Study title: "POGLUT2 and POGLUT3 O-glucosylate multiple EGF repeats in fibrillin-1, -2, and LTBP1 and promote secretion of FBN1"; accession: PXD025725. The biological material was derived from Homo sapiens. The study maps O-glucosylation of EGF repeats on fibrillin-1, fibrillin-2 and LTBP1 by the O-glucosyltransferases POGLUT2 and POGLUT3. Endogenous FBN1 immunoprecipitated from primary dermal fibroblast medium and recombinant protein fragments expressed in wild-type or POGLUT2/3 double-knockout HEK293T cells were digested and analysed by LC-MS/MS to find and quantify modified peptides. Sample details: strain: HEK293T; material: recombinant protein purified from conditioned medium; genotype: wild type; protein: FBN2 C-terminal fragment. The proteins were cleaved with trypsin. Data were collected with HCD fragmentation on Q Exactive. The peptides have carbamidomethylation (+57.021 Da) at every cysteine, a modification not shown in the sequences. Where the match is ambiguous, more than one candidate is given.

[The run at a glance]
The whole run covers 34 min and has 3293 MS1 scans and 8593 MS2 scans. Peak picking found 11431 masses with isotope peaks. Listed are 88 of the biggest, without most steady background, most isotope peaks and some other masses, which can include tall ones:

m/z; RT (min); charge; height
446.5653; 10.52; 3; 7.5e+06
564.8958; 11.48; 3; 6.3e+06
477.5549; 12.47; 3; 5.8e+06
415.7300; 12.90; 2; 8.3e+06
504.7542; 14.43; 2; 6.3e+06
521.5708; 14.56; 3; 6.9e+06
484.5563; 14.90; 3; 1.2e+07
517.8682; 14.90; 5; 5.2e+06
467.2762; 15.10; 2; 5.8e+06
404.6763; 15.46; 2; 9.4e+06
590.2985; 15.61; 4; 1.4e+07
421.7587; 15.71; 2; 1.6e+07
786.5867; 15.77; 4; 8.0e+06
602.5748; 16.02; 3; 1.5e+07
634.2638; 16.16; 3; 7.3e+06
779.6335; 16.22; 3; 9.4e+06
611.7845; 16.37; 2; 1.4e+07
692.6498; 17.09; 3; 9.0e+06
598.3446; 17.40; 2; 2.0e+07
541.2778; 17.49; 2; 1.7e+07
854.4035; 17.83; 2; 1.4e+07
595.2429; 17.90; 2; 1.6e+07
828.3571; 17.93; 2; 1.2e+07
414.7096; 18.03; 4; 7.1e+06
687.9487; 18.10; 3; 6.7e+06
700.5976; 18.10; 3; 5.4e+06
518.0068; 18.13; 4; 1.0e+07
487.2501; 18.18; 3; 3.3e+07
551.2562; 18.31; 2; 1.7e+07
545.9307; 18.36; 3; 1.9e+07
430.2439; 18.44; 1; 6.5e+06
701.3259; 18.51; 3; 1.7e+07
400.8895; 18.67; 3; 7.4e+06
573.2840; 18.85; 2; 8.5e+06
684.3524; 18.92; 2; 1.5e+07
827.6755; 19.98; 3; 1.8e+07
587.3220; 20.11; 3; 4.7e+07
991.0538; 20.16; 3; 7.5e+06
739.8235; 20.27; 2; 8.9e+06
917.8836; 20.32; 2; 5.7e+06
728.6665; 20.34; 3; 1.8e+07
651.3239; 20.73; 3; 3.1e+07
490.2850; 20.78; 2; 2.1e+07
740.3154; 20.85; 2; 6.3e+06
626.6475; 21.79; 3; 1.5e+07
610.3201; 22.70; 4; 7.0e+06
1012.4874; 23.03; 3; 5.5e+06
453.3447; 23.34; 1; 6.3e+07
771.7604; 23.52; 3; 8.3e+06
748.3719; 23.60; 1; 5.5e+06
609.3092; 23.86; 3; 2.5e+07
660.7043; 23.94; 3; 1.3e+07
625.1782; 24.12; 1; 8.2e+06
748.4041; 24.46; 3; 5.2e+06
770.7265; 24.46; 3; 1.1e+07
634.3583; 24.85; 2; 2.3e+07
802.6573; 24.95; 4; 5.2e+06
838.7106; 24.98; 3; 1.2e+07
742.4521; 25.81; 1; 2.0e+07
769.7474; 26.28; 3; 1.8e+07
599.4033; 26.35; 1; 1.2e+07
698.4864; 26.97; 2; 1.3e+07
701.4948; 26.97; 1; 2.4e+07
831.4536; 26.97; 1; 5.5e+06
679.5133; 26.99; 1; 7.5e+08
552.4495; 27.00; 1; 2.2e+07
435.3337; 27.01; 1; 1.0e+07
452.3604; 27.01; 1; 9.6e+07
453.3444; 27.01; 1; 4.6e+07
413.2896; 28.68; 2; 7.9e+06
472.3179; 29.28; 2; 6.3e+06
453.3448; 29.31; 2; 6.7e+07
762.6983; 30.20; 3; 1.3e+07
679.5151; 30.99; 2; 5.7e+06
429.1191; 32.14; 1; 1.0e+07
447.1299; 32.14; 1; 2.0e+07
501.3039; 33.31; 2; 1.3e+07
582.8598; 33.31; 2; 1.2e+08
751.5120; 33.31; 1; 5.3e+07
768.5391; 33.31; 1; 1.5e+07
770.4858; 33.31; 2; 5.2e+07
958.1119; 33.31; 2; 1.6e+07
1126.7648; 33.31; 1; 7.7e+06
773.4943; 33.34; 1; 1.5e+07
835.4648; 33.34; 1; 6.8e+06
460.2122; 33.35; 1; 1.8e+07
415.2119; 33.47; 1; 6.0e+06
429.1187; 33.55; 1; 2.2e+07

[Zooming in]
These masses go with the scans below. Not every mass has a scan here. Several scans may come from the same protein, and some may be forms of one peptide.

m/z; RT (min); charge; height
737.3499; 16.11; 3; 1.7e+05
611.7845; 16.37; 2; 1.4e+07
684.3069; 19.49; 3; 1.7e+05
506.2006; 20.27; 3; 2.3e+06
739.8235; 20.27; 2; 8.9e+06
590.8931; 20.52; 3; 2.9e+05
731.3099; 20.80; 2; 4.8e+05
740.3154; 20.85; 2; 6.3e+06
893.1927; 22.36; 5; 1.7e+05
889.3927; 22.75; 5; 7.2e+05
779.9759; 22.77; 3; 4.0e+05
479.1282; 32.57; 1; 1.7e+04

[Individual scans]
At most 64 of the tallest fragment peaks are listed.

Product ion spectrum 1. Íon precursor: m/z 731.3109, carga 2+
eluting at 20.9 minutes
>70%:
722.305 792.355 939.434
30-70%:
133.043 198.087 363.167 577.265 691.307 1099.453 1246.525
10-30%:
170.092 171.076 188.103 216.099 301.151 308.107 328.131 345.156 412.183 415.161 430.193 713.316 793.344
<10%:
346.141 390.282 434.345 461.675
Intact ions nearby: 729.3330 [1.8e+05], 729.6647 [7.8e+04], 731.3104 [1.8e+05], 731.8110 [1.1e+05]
Peaks accounted for:
301.151,y3 +N[Ammonia-loss]GK
430.193,y4 +E
577.265,y5 +F
691.307,y6 +N
792.355,y7 +T
939.434,y8 +F
1099.453,y9 +C
1246.525,y10 +F
216.099,b2 +QS
363.167,b3 +F
412.183,y4-H2O
198.087,b2-H2O
345.156,b3-H2O
346.141,b3-NH3
188.103,a2
722.305,p-H2O++
308.107,internal FC
133.043,imm C(cam)
Matches:
1. QSFCFTNFEN[Ammonia-loss]GK (prob. 75%)
Source protein: Fibrillin-2 (FBN2, P35556), if the peptide is right

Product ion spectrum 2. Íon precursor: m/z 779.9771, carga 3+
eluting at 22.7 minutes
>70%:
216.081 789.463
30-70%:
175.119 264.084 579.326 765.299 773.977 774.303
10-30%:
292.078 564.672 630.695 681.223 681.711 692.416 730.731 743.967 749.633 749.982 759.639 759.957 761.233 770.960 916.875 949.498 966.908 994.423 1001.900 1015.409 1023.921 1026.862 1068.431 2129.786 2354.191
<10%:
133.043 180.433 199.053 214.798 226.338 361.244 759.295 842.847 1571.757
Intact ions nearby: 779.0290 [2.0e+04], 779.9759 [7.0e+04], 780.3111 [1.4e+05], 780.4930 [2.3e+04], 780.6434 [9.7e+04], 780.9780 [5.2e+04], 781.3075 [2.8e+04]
Peaks accounted for:
175.119,y1 +R
579.326,y5
692.416,y6 +I
789.463,y7 +P
949.498,y8 +C
842.847,y14++
966.908,y16++ +TF
1023.921,y17++ +N
292.078,b2 +CM
1015.409,y17-NH3++
133.043,a1
264.084,a2
773.977,p-H2O+++
774.303,p-NH3+++
Matches:
1. CMNTFGSYECTCPIGYALR + a calcium ion in place of two protons (+37.947 Da) (site open) (prob. 40%)
Source protein: Fibrillin-2 (FBN2, P35556), if the peptide is right

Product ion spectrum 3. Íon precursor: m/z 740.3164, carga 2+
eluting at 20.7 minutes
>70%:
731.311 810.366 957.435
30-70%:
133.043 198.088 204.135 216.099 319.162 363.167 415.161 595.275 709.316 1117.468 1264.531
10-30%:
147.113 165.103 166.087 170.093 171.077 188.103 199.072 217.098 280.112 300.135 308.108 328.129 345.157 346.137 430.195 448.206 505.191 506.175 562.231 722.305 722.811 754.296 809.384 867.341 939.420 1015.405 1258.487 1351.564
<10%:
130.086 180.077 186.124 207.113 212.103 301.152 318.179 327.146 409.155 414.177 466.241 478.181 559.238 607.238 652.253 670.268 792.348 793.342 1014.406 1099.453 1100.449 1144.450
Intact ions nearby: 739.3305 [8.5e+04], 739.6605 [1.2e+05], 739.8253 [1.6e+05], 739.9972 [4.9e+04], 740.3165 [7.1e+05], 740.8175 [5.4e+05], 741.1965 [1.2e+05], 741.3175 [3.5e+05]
Peaks accounted for:
147.113,y1 +K
204.135,y2 +G
319.162,y3 +N[Deamidated]
448.206,y4 +E
595.275,y5 +F
709.316,y6 +N
810.366,y7 +T
957.435,y8 +F
1117.468,y9 +C
559.238,y9++
1264.531,y10 +F
1351.564,y11 +S
216.099,b2 +QS
363.167,b3 +F
670.268,b5 +CF
130.086,y1-NH3
186.124,y2-H2O
301.152,y3-H2O
430.195,y4-H2O
792.348,y7-H2O
793.342,y7-NH3
939.420,y8-H2O
1099.453,y9-H2O
1100.449,y9-NH3
198.088,b2-H2O
199.072,b2-NH3
345.157,b3-H2O
346.137,b3-NH3
505.191,b4-H2O
506.175,b4-NH3
652.253,b5-H2O
754.296,b6-NH3
867.341,b7-H2O
1015.405,b8-NH3
1144.450,b9-NH3
1258.487,b10-H2O
188.103,a2
731.311,p-H2O++
280.112,internal FC-CO
308.108,internal FC
409.155,internal CFT
133.043,imm C(cam)
Matches:
1. QSFCFTNFEN[Deamidated]GK (prob. 99%)
Source protein: Fibrillin-2 (FBN2, P35556)

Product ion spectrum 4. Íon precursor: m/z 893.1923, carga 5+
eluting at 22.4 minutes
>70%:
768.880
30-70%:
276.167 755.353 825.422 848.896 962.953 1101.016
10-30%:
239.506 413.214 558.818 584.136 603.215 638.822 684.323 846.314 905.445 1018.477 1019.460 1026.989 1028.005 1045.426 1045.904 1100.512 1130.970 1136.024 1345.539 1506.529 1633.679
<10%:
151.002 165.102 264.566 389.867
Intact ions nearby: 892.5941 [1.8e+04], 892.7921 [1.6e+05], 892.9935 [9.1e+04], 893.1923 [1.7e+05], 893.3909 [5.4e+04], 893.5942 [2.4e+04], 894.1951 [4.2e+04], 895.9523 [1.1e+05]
Peaks accounted for:
276.167,y2 +TR
825.422,y7
413.214,y7++
638.822,y12++
768.880,y14++ +PY
848.896,y15++ +C
905.445,y16++ +L
962.953,y17++ +D
1026.989,y18++ +Q
1100.512,y19++ +F
1136.024,y20++ +A
846.314,b8
1018.477,y18-NH3++
684.323,internal PKDDEV
1101.016,y19++ 13C
Matches:
1. MP[Oxidation]GEGWGDPCELCPKDDEVAFQDLCPYGHGTVPSLHDTR isolated at M+3 (prob. 55%)
2. M[Oxidation]PGEGWGDPCELCPKDDEVAFQDLCPYGHGTVPSLHDTR isolated at M+3 (prob. 25%)
3. MPGEGW[Oxidation]GDPCELCPKDDEVAFQDLCPYGHGTVPSLHDTR isolated at M+3 (prob. 10%)
Source protein: Fibrillin-2 (FBN2, P35556)

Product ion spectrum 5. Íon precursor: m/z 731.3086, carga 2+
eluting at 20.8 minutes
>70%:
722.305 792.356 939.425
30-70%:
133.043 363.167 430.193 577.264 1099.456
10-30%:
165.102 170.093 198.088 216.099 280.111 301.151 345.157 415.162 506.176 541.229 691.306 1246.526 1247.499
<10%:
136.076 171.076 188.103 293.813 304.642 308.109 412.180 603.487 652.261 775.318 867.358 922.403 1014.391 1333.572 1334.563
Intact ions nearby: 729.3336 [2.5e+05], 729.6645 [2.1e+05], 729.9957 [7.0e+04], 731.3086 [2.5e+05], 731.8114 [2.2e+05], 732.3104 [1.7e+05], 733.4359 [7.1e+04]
Relative to scan 3, the neutral mass is about 18.02 Da lighter. Shared peaks include scan 3's b2 and b3. Moved by the same mass: scan 3's y3 to 301.151, y4 to 430.193, y5 to 577.264, y6 to 691.306, y7 to 792.356.
Peaks accounted for:
301.151,y3 +N[Ammonia-loss]GK
430.193,y4 +E
577.264,y5 +F
691.306,y6 +N
792.356,y7 +T
939.425,y8 +F
1099.456,y9 +C
1246.526,y10 +F
216.099,b2 +QS
363.167,b3 +F
412.180,y4-H2O
922.403,y8-NH3
541.229,y9-H2O++
198.088,b2-H2O
345.157,b3-H2O
506.176,b4-NH3
652.261,b5-H2O
188.103,a2
722.305,p-H2O++
280.111,internal FC-CO
308.109,internal FC
133.043,imm C(cam)
Matches:
1. QSFCFTNFEN[Ammonia-loss]GK (prob. 75%)
Source protein: Fibrillin-2 (FBN2, P35556), if the peptide is right

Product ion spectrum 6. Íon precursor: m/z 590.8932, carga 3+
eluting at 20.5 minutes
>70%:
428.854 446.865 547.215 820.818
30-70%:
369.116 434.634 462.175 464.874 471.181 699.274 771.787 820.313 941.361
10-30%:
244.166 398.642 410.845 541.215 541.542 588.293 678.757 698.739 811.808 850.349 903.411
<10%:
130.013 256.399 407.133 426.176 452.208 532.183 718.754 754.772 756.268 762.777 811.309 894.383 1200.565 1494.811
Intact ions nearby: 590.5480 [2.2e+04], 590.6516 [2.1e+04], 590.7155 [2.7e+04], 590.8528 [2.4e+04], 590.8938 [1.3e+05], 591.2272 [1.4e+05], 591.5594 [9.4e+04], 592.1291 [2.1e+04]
Peaks accounted for:
244.166,y2 +PK
903.411,y7
452.208,y7++
678.757,y11++
771.787,y13++ +GE
820.313,y14++ +P
547.215,y14+++
762.777,y13-H2O++
811.309,y14-H2O++
811.808,y14-NH3++
820.818,y14++ 13C
Matches:
1. MPGEGWGDPCELCPK + a calcium ion in place of two protons (+37.947 Da) (site open) (prob. 40%)
Source protein: Fibrillin-2 (FBN2, P35556), if the peptide is right

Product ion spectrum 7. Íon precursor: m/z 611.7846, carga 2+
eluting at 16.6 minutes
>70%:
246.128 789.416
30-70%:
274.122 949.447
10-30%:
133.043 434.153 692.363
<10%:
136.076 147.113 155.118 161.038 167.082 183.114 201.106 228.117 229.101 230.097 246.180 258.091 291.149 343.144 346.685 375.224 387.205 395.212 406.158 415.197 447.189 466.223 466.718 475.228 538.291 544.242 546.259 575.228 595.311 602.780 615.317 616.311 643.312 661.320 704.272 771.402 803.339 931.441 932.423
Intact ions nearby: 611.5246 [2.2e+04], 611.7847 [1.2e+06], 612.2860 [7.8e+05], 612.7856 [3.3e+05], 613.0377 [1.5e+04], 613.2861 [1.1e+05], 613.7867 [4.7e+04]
Peaks accounted for:
147.113,y1 +K
246.180,y2 +V
375.224,y3 +E
538.291,y4 +Y
595.311,y5 +G
692.363,y6 +P
346.685,y6++
789.416,y7 +P
395.212,y7++
949.447,y8 +C
475.228,y8++
274.122,b2 +CI
434.153,b3 +C
771.402,y7-H2O
931.441,y8-H2O
932.423,y8-NH3
466.223,y8-H2O++
466.718,y8-NH3++
133.043,a1
246.128,a2
406.158,a3
602.780,p-H2O++
230.097,internal CP-CO
258.091,internal CP
415.197,internal PPGY
447.189,internal PGYE
544.242,internal PPGYE
546.259,internal PGYEV
643.312,internal PPGYEV
136.076,imm Y
Matches:
1. CICPPGYEVK (prob. 99%)
Source protein: Fibrillin-2 (FBN2, P35556)

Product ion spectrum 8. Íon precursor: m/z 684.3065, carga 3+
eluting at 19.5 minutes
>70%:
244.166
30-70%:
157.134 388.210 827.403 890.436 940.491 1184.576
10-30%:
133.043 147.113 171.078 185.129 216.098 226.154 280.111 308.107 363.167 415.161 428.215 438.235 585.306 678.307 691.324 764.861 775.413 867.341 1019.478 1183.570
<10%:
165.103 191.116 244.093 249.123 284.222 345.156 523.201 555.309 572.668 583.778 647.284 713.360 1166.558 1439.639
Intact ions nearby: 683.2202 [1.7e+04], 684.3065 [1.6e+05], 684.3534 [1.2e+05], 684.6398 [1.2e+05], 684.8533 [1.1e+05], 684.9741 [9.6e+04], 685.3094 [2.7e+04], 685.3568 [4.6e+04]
Against scan 3, the neutral mass is about 571.28 Da heavier. Shared peaks include that scan's b2, b3 and y1. Shifted by that mass: that scan's y2 to 775.413 (y7 here), y3 to 890.436 (y8 here), y4 to 1019.478 (y9 here), y5 to 1166.558 (y10 here).
Peaks accounted for:
147.113,y1 +K
244.166,y2 +P
775.413,y7
388.210,y7++
890.436,y8 +N[Deamidated]
1019.478,y9 +E
1166.558,y10 +F
583.778,y10++
691.324,y12++ +TN
764.861,y13++ +F
216.098,b2 +QS
363.167,b3 +F
523.201,b4 +C
226.154,y2-H2O
345.156,b3-H2O
867.341,b7-H2O
678.307,p-H2O+++
249.123,internal FT
280.111,internal FC-CO
308.107,internal FC
133.043,imm C(cam)
Matches:
1. QSFCFTNFEN[Deamidated]GKCSVPK (prob. 99%)
Source protein: Fibrillin-2 (FBN2, P35556)

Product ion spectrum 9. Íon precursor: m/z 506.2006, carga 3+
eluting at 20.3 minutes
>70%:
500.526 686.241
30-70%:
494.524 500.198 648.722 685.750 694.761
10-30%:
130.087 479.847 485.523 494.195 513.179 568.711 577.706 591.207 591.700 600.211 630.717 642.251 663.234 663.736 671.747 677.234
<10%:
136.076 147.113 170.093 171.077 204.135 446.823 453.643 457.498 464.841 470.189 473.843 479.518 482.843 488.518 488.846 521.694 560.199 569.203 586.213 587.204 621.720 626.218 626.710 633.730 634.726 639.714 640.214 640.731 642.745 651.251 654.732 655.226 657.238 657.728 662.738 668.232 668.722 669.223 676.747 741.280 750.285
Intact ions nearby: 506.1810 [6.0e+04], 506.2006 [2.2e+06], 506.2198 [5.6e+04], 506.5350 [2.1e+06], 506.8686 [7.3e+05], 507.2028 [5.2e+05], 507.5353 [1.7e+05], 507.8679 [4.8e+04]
Peaks accounted for: no ion series assigned
Matches: no confident match

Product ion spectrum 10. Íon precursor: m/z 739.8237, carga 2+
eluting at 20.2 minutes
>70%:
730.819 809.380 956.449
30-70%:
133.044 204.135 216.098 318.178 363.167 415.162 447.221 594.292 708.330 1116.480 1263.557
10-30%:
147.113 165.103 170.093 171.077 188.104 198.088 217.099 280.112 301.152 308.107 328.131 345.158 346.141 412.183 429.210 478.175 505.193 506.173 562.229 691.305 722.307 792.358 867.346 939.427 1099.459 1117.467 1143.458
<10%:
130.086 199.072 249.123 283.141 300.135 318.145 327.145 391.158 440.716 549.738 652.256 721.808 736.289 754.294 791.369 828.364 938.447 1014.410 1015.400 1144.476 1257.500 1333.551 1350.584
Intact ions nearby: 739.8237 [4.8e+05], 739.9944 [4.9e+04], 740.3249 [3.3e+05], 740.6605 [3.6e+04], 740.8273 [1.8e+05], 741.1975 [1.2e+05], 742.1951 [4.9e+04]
Relative to scan 3, this peptide measures about 0.99 Da lighter. Shared peaks include that scan's b2, b3, y1 and y2. Shifted by that mass: that scan's y3 to 318.178, y4 to 447.221, y5 to 594.292, y6 to 708.330, y7 to 809.380.
Peaks accounted for:
147.113,y1 +K
204.135,y2 +G
318.178,y3 +N
447.221,y4 +E
594.292,y5 +F
708.330,y6 +N
809.380,y7 +T
956.449,y8 +F
1116.480,y9 +C
1263.557,y10 +F
1350.584,y11 +S
216.098,b2 +QS
363.167,b3 +F
130.086,y1-NH3
301.152,y3-NH3
429.210,y4-H2O
691.305,y6-NH3
791.369,y7-H2O
792.358,y7-NH3
938.447,y8-H2O
939.427,y8-NH3
1099.459,y9-NH3
549.738,y9-H2O++
1333.551,y11-NH3
198.088,b2-H2O
199.072,b2-NH3
345.158,b3-H2O
346.141,b3-NH3
505.193,b4-H2O
506.173,b4-NH3
652.256,b5-H2O
754.294,b6-NH3
867.346,b7-H2O
1014.410,b8-H2O
1015.400,b8-NH3
1143.458,b9-H2O
1257.500,b10-H2O
188.104,a2
730.819,p-H2O++
249.123,internal FT
280.112,internal FC-CO
308.107,internal FC
133.044,imm C(cam)
Matches:
1. QSFCFTNFENGK (prob. 99%)
Source protein: Fibrillin-2 (FBN2, P35556)

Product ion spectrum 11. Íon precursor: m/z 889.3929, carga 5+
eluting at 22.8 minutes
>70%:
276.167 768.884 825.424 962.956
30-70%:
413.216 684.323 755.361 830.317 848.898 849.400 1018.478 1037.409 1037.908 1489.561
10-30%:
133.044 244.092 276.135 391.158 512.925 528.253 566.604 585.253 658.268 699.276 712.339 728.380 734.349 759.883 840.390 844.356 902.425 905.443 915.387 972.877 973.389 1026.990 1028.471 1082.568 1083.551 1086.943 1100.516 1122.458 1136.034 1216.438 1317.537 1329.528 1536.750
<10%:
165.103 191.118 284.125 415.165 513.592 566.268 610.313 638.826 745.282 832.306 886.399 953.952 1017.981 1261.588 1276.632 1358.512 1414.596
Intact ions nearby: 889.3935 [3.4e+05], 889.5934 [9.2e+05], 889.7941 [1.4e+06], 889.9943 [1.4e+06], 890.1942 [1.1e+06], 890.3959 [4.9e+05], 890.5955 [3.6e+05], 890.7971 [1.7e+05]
Peaks accounted for:
276.167,y2 +TR
528.253,y4 +HD
825.424,y7 +PSL
413.216,y7++
1082.568,y10 +GTV
610.313,y11++ +H
1276.632,y12 +G
638.826,y12++
1536.750,y14 +PY
768.884,y14++
512.925,y14+++
848.898,y15++ +C
566.268,y15+++
905.443,y16++ +L
962.956,y17++ +D
1026.990,y18++ +Q
1100.516,y19++ +F
1136.034,y20++ +A
415.165,b4
658.268,b6 +GW
830.317,b8 +GD
1216.438,b11 +PCE
1329.528,b12 +L
1489.561,b13 +C
972.877,b17++
1037.409,b18++ +E
1086.943,b19++ +V
1122.458,b20++ +A
1317.537,b23++ +FQD
759.883,y14-H2O++
840.390,y15-NH3++
953.952,y17-H2O++
1017.981,y18-H2O++
1018.478,y18-NH3++
244.092,internal QD
276.135,internal FQ
284.125,internal PGE
585.253,internal PKDDE
684.323,internal PKDDEV
133.044,imm C(cam)
566.604,y15+++ 13C
849.400,y15++ 13C
1037.908,b18++ 13C
Matches:
1. MPGEGWGDPCELCPKDDEVAFQDLCPYGHGTVPSLHDTR (prob. 95%)
2. PMGEGWGDPCELCPKDDEVAFQDLCPYGHGTVPSLHDTR (prob. 5%)
Source protein: Fibrillin-2 (FBN2, P35556)

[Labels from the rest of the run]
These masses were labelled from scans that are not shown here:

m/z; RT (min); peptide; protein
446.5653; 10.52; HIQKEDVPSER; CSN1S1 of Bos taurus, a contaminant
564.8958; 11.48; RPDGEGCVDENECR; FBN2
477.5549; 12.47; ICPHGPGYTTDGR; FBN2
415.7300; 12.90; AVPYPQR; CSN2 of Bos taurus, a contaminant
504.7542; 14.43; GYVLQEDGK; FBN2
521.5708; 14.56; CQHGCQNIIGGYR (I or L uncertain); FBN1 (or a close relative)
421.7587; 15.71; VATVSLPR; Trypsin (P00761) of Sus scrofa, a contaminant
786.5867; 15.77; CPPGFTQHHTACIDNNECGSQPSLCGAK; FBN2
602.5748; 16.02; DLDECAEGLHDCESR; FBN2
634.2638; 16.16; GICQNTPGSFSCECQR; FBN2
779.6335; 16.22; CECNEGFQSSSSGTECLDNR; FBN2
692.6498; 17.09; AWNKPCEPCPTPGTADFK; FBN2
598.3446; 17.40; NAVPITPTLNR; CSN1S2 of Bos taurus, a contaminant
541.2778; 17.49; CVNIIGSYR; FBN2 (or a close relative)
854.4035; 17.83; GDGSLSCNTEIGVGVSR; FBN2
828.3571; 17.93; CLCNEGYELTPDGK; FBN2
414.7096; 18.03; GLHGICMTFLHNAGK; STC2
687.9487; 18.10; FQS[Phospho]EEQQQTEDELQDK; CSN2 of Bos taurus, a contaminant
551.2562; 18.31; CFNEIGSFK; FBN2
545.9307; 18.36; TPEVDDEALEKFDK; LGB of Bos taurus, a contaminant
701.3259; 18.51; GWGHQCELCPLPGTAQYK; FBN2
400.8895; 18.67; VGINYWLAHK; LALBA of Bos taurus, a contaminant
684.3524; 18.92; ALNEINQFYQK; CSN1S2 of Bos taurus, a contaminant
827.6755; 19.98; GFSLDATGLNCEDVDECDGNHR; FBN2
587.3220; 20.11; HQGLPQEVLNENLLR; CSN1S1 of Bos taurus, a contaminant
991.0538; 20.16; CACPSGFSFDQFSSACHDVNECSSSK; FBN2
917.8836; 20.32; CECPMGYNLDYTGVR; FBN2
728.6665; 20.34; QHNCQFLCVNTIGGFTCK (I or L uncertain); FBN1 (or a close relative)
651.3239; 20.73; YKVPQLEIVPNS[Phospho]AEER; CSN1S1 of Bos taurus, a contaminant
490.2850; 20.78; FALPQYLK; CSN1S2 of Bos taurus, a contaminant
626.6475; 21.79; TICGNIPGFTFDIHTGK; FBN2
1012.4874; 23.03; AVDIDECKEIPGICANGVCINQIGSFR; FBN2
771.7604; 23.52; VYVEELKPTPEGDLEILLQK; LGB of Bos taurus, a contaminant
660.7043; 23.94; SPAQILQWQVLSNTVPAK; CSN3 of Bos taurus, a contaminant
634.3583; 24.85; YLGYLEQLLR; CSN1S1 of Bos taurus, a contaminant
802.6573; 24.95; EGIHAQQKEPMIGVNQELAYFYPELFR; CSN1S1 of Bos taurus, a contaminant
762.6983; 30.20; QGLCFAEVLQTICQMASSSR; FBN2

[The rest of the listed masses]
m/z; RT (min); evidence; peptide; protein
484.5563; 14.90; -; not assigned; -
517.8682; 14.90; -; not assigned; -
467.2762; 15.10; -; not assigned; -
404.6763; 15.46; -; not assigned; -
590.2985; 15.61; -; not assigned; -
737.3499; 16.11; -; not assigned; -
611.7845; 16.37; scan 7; CICPPGYEVK; FBN2
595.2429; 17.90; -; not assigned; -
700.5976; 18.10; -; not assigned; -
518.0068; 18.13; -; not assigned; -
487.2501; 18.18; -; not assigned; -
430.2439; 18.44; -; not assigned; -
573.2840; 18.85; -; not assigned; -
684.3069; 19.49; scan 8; QSFCFTNFEN[Deamidated]GKCSVPK; FBN2
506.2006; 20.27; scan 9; not assigned; -
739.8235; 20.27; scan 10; QSFCFTNFENGK; FBN2
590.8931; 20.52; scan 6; MPGEGWGDPCELCPK, carrying a calcium ion in place of two protons (+37.947 Da) at an undetermined site (only a guess); FBN2, if the peptide is right
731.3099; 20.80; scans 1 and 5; QSFCFTNFEN[Ammonia-loss]GK (uncertain); FBN2, if the peptide is right
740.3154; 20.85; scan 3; QSFCFTNFEN[Deamidated]GK; FBN2
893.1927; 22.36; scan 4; MP[Oxidation]GEGWGDPCELCPKDDEVAFQDLCPYGHGTVPSLHDTR isolated at M+3 (site uncertain); FBN2
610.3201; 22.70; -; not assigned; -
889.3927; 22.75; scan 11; MPGEGWGDPCELCPKDDEVAFQDLCPYGHGTVPSLHDTR; FBN2
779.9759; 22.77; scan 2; CMNTFGSYECTCPIGYALR, carrying a calcium ion in place of two protons (+37.947 Da) at an undetermined site (only a guess); FBN2, if the peptide is right
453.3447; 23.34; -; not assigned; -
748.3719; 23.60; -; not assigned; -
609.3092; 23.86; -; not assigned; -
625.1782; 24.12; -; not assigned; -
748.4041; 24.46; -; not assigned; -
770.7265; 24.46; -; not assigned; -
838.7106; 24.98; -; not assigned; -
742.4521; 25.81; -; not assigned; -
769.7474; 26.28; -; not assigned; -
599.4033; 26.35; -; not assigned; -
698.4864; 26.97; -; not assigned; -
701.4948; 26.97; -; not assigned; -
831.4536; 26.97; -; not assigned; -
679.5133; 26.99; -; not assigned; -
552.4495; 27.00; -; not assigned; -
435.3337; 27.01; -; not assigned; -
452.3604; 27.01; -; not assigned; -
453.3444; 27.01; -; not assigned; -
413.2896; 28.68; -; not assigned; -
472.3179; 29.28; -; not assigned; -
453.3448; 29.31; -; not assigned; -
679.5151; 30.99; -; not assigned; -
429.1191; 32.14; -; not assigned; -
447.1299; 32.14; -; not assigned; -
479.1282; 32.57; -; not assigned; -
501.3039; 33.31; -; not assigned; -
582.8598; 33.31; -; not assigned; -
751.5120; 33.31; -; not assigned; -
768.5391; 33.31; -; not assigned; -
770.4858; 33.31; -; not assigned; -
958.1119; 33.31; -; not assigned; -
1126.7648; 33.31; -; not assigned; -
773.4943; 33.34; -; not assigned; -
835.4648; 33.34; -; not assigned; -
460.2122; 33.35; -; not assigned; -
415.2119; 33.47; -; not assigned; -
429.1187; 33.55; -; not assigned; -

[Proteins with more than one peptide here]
- Scans 3, 4, 7, 8, 10 and 11: 4 peptides of Fibrillin-2 (FBN2, P35556). These scans cover residues 2041-2050, 2101-2117 and 2131-2169 of its 2912 residues. Scans 1, 2, 5 and 6 may belong here too.